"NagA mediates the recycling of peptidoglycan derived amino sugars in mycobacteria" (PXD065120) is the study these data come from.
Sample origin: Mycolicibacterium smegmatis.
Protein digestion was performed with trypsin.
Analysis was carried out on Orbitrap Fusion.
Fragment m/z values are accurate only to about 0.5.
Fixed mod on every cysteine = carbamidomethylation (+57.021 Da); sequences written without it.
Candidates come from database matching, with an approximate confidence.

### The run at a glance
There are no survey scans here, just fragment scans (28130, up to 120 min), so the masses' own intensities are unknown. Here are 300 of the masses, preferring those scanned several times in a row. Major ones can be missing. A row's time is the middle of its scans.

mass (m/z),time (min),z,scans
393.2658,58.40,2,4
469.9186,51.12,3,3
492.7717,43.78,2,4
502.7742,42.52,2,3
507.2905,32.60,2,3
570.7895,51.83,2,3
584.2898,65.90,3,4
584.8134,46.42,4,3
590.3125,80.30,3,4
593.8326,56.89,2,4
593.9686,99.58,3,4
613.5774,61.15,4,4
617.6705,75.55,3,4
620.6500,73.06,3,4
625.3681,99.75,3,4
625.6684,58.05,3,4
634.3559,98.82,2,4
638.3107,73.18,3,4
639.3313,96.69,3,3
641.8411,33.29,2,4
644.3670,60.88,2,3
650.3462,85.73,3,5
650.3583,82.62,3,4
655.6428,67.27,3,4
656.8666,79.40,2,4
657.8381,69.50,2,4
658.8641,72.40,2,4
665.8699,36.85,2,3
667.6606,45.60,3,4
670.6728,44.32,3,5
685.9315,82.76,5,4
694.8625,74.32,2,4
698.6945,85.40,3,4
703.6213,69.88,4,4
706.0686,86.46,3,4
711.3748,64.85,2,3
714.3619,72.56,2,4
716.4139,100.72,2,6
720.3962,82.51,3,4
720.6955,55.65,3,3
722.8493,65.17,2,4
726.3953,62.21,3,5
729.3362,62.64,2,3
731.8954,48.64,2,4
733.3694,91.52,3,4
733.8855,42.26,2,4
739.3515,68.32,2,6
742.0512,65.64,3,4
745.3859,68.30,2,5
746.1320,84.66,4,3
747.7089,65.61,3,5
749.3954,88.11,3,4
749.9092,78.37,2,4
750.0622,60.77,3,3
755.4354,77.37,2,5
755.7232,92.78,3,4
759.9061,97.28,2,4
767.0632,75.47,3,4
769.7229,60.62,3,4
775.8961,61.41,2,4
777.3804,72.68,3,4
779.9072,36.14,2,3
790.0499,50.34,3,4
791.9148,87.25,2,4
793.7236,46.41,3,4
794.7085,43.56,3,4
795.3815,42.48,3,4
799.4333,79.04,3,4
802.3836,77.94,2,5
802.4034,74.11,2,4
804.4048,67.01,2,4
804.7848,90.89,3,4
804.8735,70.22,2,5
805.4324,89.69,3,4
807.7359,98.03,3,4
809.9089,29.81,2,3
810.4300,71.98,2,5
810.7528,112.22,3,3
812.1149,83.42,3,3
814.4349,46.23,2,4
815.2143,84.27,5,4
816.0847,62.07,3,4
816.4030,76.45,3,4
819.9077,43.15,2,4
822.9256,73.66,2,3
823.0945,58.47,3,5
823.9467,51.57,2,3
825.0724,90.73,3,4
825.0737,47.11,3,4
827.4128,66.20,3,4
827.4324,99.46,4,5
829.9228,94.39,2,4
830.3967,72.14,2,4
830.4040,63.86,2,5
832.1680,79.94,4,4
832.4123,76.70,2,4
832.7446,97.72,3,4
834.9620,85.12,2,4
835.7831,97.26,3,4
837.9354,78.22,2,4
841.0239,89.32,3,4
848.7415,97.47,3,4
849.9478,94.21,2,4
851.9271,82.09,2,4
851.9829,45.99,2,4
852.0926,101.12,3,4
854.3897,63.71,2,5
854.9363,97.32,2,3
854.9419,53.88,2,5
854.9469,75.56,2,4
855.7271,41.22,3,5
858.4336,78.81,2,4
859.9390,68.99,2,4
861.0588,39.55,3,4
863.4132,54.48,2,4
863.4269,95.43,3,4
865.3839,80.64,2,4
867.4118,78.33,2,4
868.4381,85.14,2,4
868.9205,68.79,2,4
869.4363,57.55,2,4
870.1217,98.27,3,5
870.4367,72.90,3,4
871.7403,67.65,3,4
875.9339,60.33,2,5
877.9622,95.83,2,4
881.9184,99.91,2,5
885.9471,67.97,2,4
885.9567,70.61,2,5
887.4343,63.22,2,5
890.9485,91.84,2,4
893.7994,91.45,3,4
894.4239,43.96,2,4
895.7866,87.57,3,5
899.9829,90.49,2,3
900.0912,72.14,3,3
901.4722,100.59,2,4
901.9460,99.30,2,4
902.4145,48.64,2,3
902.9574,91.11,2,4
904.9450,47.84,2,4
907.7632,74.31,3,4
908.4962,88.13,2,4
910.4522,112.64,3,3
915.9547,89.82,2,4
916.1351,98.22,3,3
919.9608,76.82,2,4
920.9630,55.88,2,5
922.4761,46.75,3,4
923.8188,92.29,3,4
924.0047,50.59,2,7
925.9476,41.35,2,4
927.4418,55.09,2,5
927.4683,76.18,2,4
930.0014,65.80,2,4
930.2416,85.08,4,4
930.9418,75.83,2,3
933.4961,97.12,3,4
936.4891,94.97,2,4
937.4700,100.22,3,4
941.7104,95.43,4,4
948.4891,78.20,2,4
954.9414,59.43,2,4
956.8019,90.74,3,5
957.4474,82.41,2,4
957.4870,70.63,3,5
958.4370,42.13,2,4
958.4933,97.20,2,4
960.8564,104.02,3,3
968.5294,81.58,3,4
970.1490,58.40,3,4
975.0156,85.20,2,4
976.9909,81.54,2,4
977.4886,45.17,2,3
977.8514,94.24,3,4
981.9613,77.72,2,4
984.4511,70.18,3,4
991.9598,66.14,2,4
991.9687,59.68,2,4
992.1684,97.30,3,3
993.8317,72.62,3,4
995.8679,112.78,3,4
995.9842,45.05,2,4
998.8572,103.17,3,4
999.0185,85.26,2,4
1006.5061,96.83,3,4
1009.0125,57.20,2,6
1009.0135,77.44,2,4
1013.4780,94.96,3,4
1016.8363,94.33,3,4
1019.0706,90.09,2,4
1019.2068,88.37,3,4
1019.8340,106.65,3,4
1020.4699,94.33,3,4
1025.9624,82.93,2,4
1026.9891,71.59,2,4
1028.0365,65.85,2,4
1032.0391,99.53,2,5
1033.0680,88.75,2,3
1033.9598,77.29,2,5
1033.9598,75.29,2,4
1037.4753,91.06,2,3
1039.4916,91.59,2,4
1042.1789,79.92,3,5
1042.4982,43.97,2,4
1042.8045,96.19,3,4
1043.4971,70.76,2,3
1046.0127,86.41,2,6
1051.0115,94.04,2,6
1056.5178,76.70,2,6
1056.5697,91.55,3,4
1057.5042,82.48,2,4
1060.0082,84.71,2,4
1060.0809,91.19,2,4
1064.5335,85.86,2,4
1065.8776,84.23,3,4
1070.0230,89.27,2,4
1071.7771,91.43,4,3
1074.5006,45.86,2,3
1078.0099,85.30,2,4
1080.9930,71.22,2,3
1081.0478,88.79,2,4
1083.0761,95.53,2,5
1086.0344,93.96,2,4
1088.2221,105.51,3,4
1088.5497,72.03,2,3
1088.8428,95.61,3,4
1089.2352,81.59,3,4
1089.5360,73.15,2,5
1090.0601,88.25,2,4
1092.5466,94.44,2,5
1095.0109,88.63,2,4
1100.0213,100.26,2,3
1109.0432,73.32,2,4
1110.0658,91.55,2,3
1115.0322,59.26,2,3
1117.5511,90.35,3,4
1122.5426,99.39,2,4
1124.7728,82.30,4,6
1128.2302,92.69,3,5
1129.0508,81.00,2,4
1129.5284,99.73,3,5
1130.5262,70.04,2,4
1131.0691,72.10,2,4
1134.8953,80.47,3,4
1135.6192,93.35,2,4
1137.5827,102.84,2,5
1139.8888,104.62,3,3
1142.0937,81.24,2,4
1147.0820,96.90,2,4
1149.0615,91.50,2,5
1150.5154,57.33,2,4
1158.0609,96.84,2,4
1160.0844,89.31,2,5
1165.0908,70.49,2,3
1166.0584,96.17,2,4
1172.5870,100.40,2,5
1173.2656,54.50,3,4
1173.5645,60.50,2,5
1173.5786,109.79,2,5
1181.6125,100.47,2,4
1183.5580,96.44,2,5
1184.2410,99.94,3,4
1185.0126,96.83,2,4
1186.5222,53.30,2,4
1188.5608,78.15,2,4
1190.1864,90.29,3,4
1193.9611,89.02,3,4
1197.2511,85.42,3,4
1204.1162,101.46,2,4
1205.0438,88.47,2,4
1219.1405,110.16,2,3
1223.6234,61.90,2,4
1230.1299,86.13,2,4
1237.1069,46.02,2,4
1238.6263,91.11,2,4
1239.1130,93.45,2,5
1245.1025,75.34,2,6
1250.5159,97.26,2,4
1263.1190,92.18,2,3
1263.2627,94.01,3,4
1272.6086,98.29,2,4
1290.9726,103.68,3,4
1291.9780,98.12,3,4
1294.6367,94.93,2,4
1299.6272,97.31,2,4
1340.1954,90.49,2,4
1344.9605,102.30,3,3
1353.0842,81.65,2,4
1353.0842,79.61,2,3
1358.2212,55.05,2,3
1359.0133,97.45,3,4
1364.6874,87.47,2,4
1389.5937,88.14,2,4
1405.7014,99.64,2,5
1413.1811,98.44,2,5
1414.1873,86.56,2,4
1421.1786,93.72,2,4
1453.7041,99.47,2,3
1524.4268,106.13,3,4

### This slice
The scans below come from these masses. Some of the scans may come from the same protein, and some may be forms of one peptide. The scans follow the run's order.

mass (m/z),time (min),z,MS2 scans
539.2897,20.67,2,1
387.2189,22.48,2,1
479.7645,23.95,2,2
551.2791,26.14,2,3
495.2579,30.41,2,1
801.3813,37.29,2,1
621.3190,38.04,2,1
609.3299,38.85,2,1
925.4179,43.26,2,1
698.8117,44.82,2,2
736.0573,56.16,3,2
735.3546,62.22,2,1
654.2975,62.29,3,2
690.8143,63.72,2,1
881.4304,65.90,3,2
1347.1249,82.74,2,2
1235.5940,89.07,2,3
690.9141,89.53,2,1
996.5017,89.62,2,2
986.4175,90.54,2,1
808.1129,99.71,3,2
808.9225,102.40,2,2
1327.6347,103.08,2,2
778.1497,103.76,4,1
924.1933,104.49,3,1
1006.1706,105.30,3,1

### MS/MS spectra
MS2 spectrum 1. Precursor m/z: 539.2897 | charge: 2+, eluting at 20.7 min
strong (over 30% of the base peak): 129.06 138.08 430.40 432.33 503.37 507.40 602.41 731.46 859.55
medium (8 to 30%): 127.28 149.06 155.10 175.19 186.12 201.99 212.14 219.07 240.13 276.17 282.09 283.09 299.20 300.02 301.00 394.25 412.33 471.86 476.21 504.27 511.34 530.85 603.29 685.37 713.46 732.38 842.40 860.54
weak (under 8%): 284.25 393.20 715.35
Labelled peaks: 175.19 y1 | 219.07 b2 | 430.40 y8++ | 432.33 y4 | 476.21 b4 | 503.37 y5 | 504.27 y5 13C | 602.41 y6 | 603.29 y6 13C | 685.37 b7-H2O | 713.46 y7-H2O | 731.46 y7 | 732.38 y7 13C | 859.55 y8 | 860.54 y8 13C
Assignment: AM(ox)KEVAGSLR
Confidence: 99%
Lower-ranked matches: nothing close

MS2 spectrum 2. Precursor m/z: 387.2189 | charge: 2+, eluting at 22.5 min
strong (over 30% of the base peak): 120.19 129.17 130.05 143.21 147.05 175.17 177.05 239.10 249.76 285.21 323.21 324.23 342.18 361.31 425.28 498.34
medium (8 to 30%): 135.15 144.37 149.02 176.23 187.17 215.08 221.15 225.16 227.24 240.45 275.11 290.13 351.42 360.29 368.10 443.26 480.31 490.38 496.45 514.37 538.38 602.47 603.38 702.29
Labelled peaks: 120.19 imm. F | 129.17 b2 | 147.05 y1 | 249.76 y4++ | 323.21 y5++ | 361.31 y3 | 480.31 y4-H2O | 498.34 y4 | 514.37 b5
Assignment: AGFHTLK
Confidence: 99%
Lower-ranked matches: nothing close

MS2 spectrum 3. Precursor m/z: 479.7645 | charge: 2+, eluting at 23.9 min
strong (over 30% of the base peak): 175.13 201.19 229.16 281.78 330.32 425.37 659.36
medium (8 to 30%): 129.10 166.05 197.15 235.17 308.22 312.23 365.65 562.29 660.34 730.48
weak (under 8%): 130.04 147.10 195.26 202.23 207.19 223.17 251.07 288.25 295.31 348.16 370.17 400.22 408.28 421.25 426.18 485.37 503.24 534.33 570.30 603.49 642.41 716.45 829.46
Labelled peaks: 175.13 y1 | 201.19 a2 | 229.16 b2 | 281.78 y4++ | 312.23 y2 | 330.32 y5++ | 365.65 y6++ | 408.28 y3-NH3 | 425.37 y3 | 426.18 y3 13C | 534.33 b5 | 562.29 y4 | 642.41 y5-NH3 | 659.36 y5 | 660.34 y5 13C | 730.48 y6
Assignment: DLAPHLHR
Confidence: 99%
Lower-ranked matches: nothing close

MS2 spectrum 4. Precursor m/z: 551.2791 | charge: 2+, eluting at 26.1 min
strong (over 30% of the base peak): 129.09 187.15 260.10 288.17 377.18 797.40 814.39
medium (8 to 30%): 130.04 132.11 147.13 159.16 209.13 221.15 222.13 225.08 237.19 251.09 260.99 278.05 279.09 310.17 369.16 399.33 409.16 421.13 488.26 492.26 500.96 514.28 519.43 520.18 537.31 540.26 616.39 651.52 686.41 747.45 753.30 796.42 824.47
Labelled peaks: 129.09 y1-H2O | 147.13 y1 | 159.16 imm. W | 260.10 a2 | 278.05 y2 | 288.17 b2 | 377.18 y3 | 500.96 y8++ | 514.28 y4 | 686.41 y6 | 796.42 y7-H2O or a7 | 797.40 y7-NH3 | 814.39 y7 | 824.47 b7
Assignment: TWQTAHVMK
Confidence: 99%
Lower-ranked matches: nothing close

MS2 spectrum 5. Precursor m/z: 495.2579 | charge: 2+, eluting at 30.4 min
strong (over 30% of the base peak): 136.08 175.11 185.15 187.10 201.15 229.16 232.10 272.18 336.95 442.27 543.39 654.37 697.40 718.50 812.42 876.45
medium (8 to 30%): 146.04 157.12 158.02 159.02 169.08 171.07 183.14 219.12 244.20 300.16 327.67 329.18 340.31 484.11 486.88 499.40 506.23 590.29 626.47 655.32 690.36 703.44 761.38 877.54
Labelled peaks: 157.12 y1-H2O | 158.02 y1-NH3 | 175.11 y1 | 201.15 a2 | 229.16 b2 | 232.10 y2 | 272.18 a3 | 300.16 b3 | 442.27 y4 | 543.39 y5 | 690.36 y6 | 761.38 y7 | 876.45 y8 | 877.54 y8 13C
Assignment: IDAM(ox)TPIGR
Confidence: 99%
Lower-ranked matches: nothing close

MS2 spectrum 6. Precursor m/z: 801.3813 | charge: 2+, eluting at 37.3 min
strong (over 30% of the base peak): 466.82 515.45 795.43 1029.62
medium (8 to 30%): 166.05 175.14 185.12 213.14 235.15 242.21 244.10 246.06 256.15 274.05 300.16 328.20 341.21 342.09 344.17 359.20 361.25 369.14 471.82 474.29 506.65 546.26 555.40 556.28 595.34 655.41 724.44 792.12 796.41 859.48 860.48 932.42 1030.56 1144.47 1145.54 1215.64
Labelled peaks: 175.14 y1 | 246.06 a3 | 256.15 b3-H2O | 274.05 b3 | 359.20 a4 | 369.14 b4-H2O | 466.82 y8++ | 515.45 y9++ | 555.40 b6-H2O | 556.28 b6-NH3 | 595.34 y5 | 724.44 y6 | 795.43 y7 | 796.41 y7 13C | 860.48 b9-H2O | 932.42 y8 | 1029.62 y9 | 1030.56 y9 13C | 1144.47 y10 | 1145.54 y10 13C | 1215.64 y11
Assignment: ESGLADPHAESLYGR
Confidence: 99%
Lower-ranked matches: nothing close

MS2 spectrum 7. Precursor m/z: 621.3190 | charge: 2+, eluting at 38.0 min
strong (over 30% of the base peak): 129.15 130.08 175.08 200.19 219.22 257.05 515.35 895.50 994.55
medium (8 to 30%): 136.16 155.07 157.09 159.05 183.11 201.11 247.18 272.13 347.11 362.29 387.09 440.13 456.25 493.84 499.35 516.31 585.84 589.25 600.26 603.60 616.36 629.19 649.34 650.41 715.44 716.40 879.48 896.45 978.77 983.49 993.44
Labelled peaks: 157.09 y1-H2O | 175.08 y1 | 183.11 b2-NH3 | 200.19 b2 | 272.13 y2 | 347.11 b3 | 456.25 y4 | 585.84 y10++ | 895.50 y8 | 896.45 y8 13C
Assignment: AQM(ox)PLNDALPR
Confidence: 99%
Lower-ranked matches: nothing close

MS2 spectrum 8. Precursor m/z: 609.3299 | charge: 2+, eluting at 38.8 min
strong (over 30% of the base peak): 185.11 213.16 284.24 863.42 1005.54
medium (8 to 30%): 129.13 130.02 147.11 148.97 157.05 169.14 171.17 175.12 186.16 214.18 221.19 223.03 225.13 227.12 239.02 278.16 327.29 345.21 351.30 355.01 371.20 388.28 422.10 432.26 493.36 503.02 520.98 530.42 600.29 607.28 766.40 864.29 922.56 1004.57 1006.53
Labelled peaks: 129.13 y1-H2O | 147.11 y1 | 185.11 a2 | 213.16 b2 | 284.24 b3 | 327.29 a4 | 351.30 y3 | 432.26 y9++ | 493.36 y5 | 600.29 prec-H2O++ | 766.40 y8 | 863.42 y9 | 864.29 y9 13C | 1005.54 y11 | 1006.53 y11 13C
Assignment: IVAAPASDAAGFK
Confidence: 99%
Lower-ranked matches: nothing close

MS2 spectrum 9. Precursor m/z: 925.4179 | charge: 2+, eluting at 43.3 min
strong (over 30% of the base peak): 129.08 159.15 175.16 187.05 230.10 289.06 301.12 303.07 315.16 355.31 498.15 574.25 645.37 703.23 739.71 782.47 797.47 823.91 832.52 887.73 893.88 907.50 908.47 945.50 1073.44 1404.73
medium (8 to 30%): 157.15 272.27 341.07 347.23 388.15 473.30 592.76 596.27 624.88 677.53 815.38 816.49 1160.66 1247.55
Labelled peaks: 157.15 y1-H2O | 175.16 y1 | 187.05 b2 | 272.27 y2-NH3 | 289.06 y2 | 315.16 b3 | 388.15 y3 | 473.30 y7++ | 574.25 y4 | 592.76 y9-H2O++ | 645.37 y5 | 703.23 y11++ | 782.47 y6 | 832.52 y13++ | 945.50 y7 | 1073.44 y8 | 1404.73 y11
Assignment: SVQMSDEQYHAWVNR
Confidence: 99%
Lower-ranked matches: nothing close

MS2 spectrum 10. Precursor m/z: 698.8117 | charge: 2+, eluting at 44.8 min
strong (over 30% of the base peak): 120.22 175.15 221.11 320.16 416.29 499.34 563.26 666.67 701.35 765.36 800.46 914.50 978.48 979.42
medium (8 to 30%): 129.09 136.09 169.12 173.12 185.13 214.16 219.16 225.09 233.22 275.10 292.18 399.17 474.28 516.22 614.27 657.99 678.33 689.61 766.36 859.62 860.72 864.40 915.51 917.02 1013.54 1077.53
Labelled peaks: 120.22 imm. F | 173.12 b2 | 175.15 y1 | 292.18 a3 | 320.16 b3 | 399.17 y4-NH3 | 416.29 y4 | 516.22 b5-NH3 | 563.26 y5 | 614.27 b6-H2O | 678.33 y6 | 701.35 b7-H2O | 765.36 y7 | 766.36 y7 13C | 864.40 y8 | 978.48 y9 | 979.42 y9 13C | 1077.53 y10
Assignment: DGFVNVSDM(ox)PGSR
Confidence: 99%
Lower-ranked matches: nothing close

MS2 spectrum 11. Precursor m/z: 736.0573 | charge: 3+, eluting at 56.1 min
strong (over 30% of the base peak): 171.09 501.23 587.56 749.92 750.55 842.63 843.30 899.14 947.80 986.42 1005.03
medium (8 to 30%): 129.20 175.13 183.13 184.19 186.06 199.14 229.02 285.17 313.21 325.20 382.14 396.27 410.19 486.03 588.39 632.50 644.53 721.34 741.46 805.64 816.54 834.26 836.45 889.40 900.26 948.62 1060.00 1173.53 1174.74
Labelled peaks: 171.09 a2 | 175.13 y1 | 199.14 b2 | 285.17 a3 | 313.21 b3 | 410.19 b4 | 587.56 y11++ | 632.50 y5 | 749.92 y14++ | 805.64 b8 or y15-NH3++ | 816.54 y7 | 842.63 y16++ | 899.14 y17++ | 947.80 y18++ | 1173.53 y11
Assignment: VVNPLGQPIDGQGDIAAETRR
Confidence: 99%
Lower-ranked matches: nothing close

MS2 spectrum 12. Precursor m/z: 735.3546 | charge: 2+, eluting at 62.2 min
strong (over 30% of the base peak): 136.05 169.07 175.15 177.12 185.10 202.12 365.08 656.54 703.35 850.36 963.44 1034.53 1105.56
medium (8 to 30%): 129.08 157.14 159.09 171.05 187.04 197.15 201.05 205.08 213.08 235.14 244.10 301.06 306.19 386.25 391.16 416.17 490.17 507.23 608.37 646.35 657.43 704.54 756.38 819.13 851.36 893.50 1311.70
Labelled peaks: 136.05 imm. Y | 157.14 y1-H2O | 175.15 y1 | 185.10 b2-NH3 | 202.12 b2 | 365.08 b3 | 490.17 b5-NH3 | 507.23 b5 | 646.35 y6 | 703.35 y7 | 704.54 y7 13C | 850.36 y8 | 851.36 y8 13C | 893.50 a9 | 963.44 y9 | 1034.53 y10 | 1105.56 y11
Assignment: SNYAALFGPTTGDR
Confidence: 99%
Lower-ranked matches: nothing close

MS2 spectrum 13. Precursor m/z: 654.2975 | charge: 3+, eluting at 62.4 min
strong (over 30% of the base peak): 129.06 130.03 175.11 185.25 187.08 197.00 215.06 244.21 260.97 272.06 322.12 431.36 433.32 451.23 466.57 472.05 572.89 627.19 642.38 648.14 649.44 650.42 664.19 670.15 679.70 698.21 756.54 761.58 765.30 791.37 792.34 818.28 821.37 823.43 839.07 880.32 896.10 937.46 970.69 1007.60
Labelled peaks: 175.11 y1 | 260.97 b2 | 322.12 y2 | 451.23 y3 | 649.44 y5 | 650.42 y5 13C | 821.37 y7 | 823.43 b7 | 1007.60 y9
Assignment: MEGKDYVMADGDVVEFR
Confidence: 99%
Lower-ranked matches: nothing close

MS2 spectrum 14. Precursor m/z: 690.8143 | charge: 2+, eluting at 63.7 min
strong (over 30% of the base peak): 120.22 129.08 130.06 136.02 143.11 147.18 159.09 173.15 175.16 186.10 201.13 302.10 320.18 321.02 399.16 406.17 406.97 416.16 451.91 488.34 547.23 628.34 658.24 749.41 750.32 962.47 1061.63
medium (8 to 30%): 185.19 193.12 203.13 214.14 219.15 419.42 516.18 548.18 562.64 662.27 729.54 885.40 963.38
Relative to scan 10, this peptide measures about 15.99 Da lighter. Recurring here: that scan's b2, b3, y1 and y4. Shifted by that mass: that scan's y5 to 547.23, y6 to 662.27, y7 to 749.41, y9 to 962.47, y10 to 1061.63.
Labelled peaks: 120.22 imm. F | 173.15 b2 | 175.16 y1 | 320.18 b3 | 416.16 y4 | 419.42 b4 | 516.18 b5-NH3 | 547.23 y5 | 548.18 y5 13C | 662.27 y6 | 749.41 y7 | 750.32 y7 13C | 962.47 y9 | 963.38 y9 13C | 1061.63 y10
Assignment: DGFVNVSDMPGSR
Confidence: 99%
Lower-ranked matches: nothing close

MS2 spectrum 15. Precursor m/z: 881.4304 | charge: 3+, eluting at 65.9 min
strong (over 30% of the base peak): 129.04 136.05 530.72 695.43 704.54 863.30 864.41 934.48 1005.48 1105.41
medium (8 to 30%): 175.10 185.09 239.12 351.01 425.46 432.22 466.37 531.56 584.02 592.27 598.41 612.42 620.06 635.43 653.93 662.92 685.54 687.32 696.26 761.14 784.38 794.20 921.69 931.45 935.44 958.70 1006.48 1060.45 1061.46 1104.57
Against scan 8, the neutral mass is about 1424.62 Da heavier. Shared peaks include scan 8's y9, y9++ and y11.
Labelled peaks: 129.04 a1 or y1-H2O | 136.05 imm. Y | 432.22 y9++ | 466.37 b9++ | 530.72 b10++ | 612.42 b11++ | 662.92 b12++ | 695.43 y7 | 696.26 y7 13C | 704.54 b13-H2O++ | 784.38 b8 | 863.30 y9 | 864.41 y9 13C | 931.45 b9 | 934.48 y10 | 935.44 y10 13C | 1005.48 y11 | 1006.48 y11 13C | 1060.45 b10 | 1104.57 y12
Assignment: RALEEGGAM(ox)EYTTIVAAPASDAAGFK
Confidence: 90%
Lower-ranked matches: nothing close

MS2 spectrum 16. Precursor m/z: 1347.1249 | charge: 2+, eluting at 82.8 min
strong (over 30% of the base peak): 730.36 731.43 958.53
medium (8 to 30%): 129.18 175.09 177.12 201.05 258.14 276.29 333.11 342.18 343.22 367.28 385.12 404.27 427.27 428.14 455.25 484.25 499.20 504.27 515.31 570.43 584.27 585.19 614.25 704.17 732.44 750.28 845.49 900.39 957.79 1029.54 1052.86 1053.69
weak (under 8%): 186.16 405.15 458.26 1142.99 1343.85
Labelled peaks: 129.18 y1-H2O | 177.12 a2 | 258.14 y2-H2O | 276.29 y2 | 333.11 b3 | 404.27 b4 | 504.27 y4 | 730.36 y6 | 731.43 y6 13C | 750.28 b8 | 845.49 y7 | 958.53 y8 | 1029.54 y9 | 1343.85 y12
Assignment: GFQASDGSSVVVSENAEALDPEDLEK
Confidence: 90%
Lower-ranked matches: nothing close

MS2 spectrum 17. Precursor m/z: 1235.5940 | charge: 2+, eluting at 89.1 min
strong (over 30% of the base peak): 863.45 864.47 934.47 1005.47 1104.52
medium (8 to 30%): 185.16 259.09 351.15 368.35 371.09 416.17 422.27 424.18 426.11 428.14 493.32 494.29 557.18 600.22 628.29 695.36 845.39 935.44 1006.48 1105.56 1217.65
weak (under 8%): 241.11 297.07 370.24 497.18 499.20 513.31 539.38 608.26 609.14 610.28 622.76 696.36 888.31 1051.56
Relative to scan 8, the neutral mass is about 1252.53 Da heavier. Shared peaks include that scan's y3, y5, y9 and y11.
Labelled peaks: 185.16 b2 | 297.07 b3-NH3 | 351.15 y3 | 422.27 y4 | 493.32 y5 | 539.38 b6-H2O | 557.18 b6 | 600.22 a7 | 608.26 y6 | 628.29 b7 | 695.36 y7 | 845.39 y9-H2O | 863.45 y9 | 864.47 y9 13C | 888.31 b9 | 934.47 y10 | 935.44 y10 13C | 1005.47 y11 | 1006.48 y11 13C | 1051.56 b10 | 1104.52 y12 | 1105.56 y12 13C | 1217.65 y13
Assignment: ALEEGGAMEYTTIVAAPASDAAGFK
Confidence: 99%
Lower-ranked matches: nothing close

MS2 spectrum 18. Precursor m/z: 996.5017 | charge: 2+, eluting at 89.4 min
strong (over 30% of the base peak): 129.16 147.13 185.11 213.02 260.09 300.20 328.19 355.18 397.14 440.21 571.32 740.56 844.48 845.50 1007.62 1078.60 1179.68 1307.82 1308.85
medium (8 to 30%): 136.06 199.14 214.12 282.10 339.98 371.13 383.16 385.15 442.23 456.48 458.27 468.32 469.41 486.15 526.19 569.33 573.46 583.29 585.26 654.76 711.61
Labelled peaks: 129.16 y1-H2O | 136.06 imm. Y | 147.13 y1 | 185.11 a2 | 260.09 y2 | 300.20 a3 | 328.19 b3 | 442.23 y4-H2O | 844.48 y8 | 845.50 y8 13C | 1007.62 y9 | 1078.60 y10 | 1179.68 y11
Assignment: VIDPDSWTAYPDTATVLK
Confidence: 90%
Lower-ranked matches: nothing close

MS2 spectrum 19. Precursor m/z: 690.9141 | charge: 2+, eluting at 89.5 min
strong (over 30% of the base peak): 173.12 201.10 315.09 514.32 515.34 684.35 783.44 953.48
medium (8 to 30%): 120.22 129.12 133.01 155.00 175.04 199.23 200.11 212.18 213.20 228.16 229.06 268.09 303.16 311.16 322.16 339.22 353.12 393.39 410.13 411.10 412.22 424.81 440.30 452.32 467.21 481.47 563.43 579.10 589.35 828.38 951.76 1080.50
Labelled peaks: 129.12 y1-H2O | 173.12 a2 | 201.10 b2 | 303.16 y3 | 315.09 b3 | 410.13 b4-H2O | 467.21 b5-H2O | 514.32 y5 | 684.35 y7 | 783.44 y8 | 953.48 y10
Assignment: SLNLGIVGLPNVGK
Confidence: 99%
Lower-ranked matches: nothing close

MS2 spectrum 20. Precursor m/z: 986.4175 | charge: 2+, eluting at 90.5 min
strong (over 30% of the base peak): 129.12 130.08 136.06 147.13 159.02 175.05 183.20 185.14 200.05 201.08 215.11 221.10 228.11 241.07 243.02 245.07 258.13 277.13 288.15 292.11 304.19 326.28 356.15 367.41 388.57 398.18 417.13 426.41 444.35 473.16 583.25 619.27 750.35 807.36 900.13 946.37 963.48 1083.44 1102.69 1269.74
Labelled peaks: 159.02 imm. W | 175.05 y1 | 215.11 a2 | 243.02 b2 | 304.19 y2 | 619.27 y5 | 750.35 y6 | 807.36 y7 | 1083.44 y9 | 1269.74 y10
Assignment: LEEDESWFEGMTVDER
Confidence: 99%
Lower-ranked matches: nothing close

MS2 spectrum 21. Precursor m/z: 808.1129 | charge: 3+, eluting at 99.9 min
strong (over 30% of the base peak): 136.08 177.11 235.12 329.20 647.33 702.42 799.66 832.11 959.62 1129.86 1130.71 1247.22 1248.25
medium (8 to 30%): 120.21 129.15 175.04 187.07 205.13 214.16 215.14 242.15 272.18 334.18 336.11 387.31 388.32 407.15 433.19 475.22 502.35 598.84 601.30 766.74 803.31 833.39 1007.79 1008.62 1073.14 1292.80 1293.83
Labelled peaks: 120.21 imm. F | 136.08 imm. Y | 175.04 y1 | 187.07 a2 | 214.16 y2-H2O | 272.18 b3 | 329.20 y3 | 407.15 a4 | 598.84 y11++ | 647.33 y12++ | 702.42 y6 | 959.62 y9 | 1130.71 b10 | 1292.80 y12 | 1293.83 y12 13C
Assignment: VDGYLNVLQQPHVGTVFLIPGR
Confidence: 90%
Lower-ranked matches: nothing close

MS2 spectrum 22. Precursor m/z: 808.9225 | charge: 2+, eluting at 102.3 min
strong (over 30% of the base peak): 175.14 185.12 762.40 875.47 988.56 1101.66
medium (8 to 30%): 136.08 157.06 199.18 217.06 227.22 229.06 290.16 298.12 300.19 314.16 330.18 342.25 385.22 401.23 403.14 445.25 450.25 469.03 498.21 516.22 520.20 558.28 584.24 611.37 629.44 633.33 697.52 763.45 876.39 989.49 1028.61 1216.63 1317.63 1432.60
Labelled peaks: 157.06 a2 or y1-H2O | 175.14 y1 | 185.12 b2 | 290.16 y2 | 300.19 b3 | 401.23 b4 | 498.21 b5-H2O | 516.22 b5 | 520.20 y4 | 611.37 b6-H2O | 629.44 b6 | 633.33 y5 | 762.40 y6 | 763.45 y6 13C | 875.47 y7 | 876.39 y7 13C | 988.56 y8 | 989.49 y8 13C | 1101.66 y9 | 1216.63 y10 | 1317.63 y11 | 1432.60 y12
Assignment: LADTDLLIEITEDR
Confidence: 99%
Lower-ranked matches: nothing close

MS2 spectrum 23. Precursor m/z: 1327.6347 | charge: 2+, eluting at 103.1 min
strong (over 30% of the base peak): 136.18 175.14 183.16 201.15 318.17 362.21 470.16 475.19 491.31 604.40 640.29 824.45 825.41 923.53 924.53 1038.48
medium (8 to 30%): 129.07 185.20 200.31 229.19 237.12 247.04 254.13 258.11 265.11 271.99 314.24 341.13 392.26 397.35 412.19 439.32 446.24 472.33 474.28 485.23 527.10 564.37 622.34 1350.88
Labelled peaks: 136.18 imm. Y | 175.14 y1 | 201.15 a2 | 229.19 b2 | 258.11 y2-H2O | 392.26 b3 | 474.28 y4-NH3 | 475.19 b4-H2O | 491.31 y4 | 604.40 y5 | 622.34 b5-H2O | 640.29 b5 | 824.45 y7 | 825.41 y7 13C | 923.53 y8 | 924.53 y8 13C | 1350.88 y12
Assignment: LDYTFSTTYPDQEAVVGYLSQTR
Confidence: 90%
Lower-ranked matches: nothing close

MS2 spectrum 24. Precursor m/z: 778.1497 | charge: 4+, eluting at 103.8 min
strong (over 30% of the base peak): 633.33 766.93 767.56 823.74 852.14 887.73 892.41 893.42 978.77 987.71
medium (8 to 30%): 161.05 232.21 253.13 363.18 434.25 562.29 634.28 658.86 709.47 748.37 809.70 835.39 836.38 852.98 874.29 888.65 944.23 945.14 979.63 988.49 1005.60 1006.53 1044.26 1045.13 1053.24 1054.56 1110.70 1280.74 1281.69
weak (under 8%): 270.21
Labelled peaks: 232.21 y2 | 253.13 b2-NH3 | 270.21 b2 | 363.18 y3 | 434.25 y4 | 562.29 y5 | 633.33 y6 | 634.28 y6 13C | 658.86 b19+++ | 709.47 b13++ | 748.37 y7 | 766.93 b14++ | 823.74 b15++ | 835.39 y8 | 836.38 y8 13C | 852.14 b16++ | 887.73 b17++ | 892.41 y9 | 893.42 y9 13C | 944.23 b18++ | 978.77 b19-H2O++ | 987.71 b19++ | 1005.60 y10 | 1006.53 y10 13C | 1044.26 b20-H2O++ | 1053.24 b20++ | 1054.56 b10 | 1280.74 b12
Assignment: IRPSTIAAEDLLHDIGAISMIGSDAQAMGR
Confidence: 99%
Lower-ranked matches: nothing close

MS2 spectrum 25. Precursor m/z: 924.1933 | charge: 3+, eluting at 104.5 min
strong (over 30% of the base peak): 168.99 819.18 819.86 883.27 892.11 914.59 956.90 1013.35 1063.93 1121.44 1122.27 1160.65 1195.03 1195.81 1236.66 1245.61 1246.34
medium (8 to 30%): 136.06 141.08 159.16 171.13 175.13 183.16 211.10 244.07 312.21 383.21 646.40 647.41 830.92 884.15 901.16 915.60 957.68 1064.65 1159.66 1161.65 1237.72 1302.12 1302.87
Labelled peaks: 141.08 a2 | 168.99 b2 | 175.13 y1 | 383.21 b4 | 819.18 y15++ | 883.27 y16++ | 914.59 y8 | 915.60 y8 13C | 956.90 y17++ | 1013.35 y18++ | 1063.93 y19++ | 1121.44 y20++ | 1195.03 y21++ | 1245.61 y22++ | 1302.12 y23++
Assignment: APITFDTLFKPGSRPLDVIFPIVAR
Confidence: 90%
Lower-ranked matches: nothing close

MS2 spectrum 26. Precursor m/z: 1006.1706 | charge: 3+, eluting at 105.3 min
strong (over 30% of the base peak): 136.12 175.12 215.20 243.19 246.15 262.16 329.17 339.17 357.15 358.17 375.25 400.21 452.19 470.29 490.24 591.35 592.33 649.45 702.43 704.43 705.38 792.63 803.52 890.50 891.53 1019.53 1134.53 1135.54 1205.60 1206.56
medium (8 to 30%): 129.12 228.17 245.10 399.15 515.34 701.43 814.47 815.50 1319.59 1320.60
Labelled peaks: 136.12 imm. Y | 175.12 y1 | 215.20 a2 | 228.17 y2-H2O | 243.19 b2 | 246.15 y2 | 329.17 a3 | 339.17 b3-H2O | 357.15 b3 | 375.25 y3 | 470.29 b4 | 490.24 y4 | 591.35 y5 | 592.33 y5 13C | 702.43 b6 | 704.43 y6 | 705.38 y6 13C | 803.52 y7 or b7 | 890.50 y8 | 891.53 y8 13C | 1019.53 y9 | 1134.53 y10 | 1135.54 y10 13C | 1205.60 y11 | 1206.56 y11 13C | 1319.59 y12 | 1320.60 y12 13C
Assignment: ELNLMTTKPFLYVFNADESVLTDEAR
Confidence: 99%
Lower-ranked matches: nothing close

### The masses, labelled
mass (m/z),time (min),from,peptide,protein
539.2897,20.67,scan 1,AM(ox)KEVAGSLR,atpA
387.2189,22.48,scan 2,AGFHTLK,ychF
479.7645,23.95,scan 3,DLAPHLHR,"HAD-superfamily hydrolase subfamily IA, variant 3 (I7G2Y9)"
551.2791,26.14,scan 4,TWQTAHVMK,ureC
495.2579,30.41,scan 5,IDAM(ox)TPIGR,atpA
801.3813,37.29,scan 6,ESGLADPHAESLYGR,"HAD-superfamily hydrolase subfamily IA, variant 3 (I7G2Y9)"
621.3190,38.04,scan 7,AQM(ox)PLNDALPR,ureC
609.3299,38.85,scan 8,IVAAPASDAAGFK,atpA
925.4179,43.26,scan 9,SVQMSDEQYHAWVNR,"HAD-superfamily hydrolase subfamily IA, variant 3 (I7G2Y9)"
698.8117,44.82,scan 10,DGFVNVSDM(ox)PGSR,Immunogenic protein MPB64/MPT64 (A0QRB0)
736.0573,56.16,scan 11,VVNPLGQPIDGQGDIAAETRR,atpA
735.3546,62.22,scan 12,SNYAALFGPTTGDR,ureC
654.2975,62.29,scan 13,MEGKDYVMADGDVVEFR,ychF
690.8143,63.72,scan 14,DGFVNVSDMPGSR,Immunogenic protein MPB64/MPT64 (A0QRB0)
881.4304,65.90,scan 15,RALEEGGAM(ox)EYTTIVAAPASDAAGFK,atpA
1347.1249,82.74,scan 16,GFQASDGSSVVVSENAEALDPEDLEK,atpA
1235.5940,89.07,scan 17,ALEEGGAMEYTTIVAAPASDAAGFK,atpA
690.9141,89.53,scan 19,SLNLGIVGLPNVGK,ychF
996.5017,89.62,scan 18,VIDPDSWTAYPDTATVLK,"HAD-superfamily hydrolase subfamily IA, variant 3 (I7G2Y9)"
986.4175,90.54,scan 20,LEEDESWFEGMTVDER,"HAD-superfamily hydrolase subfamily IA, variant 3 (I7G2Y9)"
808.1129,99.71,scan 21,VDGYLNVLQQPHVGTVFLIPGR,Phosphohydrolase (A0QRB9)
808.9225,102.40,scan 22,LADTDLLIEITEDR,ureC
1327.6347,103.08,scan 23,LDYTFSTTYPDQEAVVGYLSQTR,Immunogenic protein MPB64/MPT64 (A0QRB0)
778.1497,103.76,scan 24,IRPSTIAAEDLLHDIGAISMIGSDAQAMGR,ureC
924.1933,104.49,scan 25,APITFDTLFKPGSRPLDVIFPIVAR,Immunogenic protein MPB64/MPT64 (A0QRB0)
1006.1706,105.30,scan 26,ELNLMTTKPFLYVFNADESVLTDEAR,ychF

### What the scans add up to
- Scans 1, 5, 8, 11, 15, 16 and 17: 7 peptides of ATP synthase subunit alpha (atpA, A0R202). These scans cover residues 110-130, 156-164, 221-246, 385-394 and 510-535 of its 548 residues.
- Scans 2, 13, 19 and 26: 4 peptides of Ribosome-binding ATPase YchF (ychF, A0R2T0). These scans cover residues 2-15, 193-218, 270-276 and 342-358 of its 368 residues.
- Scans 3, 6, 9, 18 and 20: 5 peptides of HAD-superfamily hydrolase subfamily IA, variant 3 (MSMEI_1046, I7G2Y9). These scans cover residues 38-53, 74-96 and 105-137 of its 248 residues.
- Scans 4, 7, 12, 22 and 24: 5 peptides of Urease subunit alpha (ureC, A0QYE0). These scans cover residues 7-20, 23-36, 344-373, 381-389 and 533-543 of its 577 residues.
- Scans 10, 14, 23 and 25: 3 peptides of Immunogenic protein MPB64/MPT64 (MSMEG_1051, A0QRB0). These scans cover residues 54-89 and 145-169 of its 233 residues.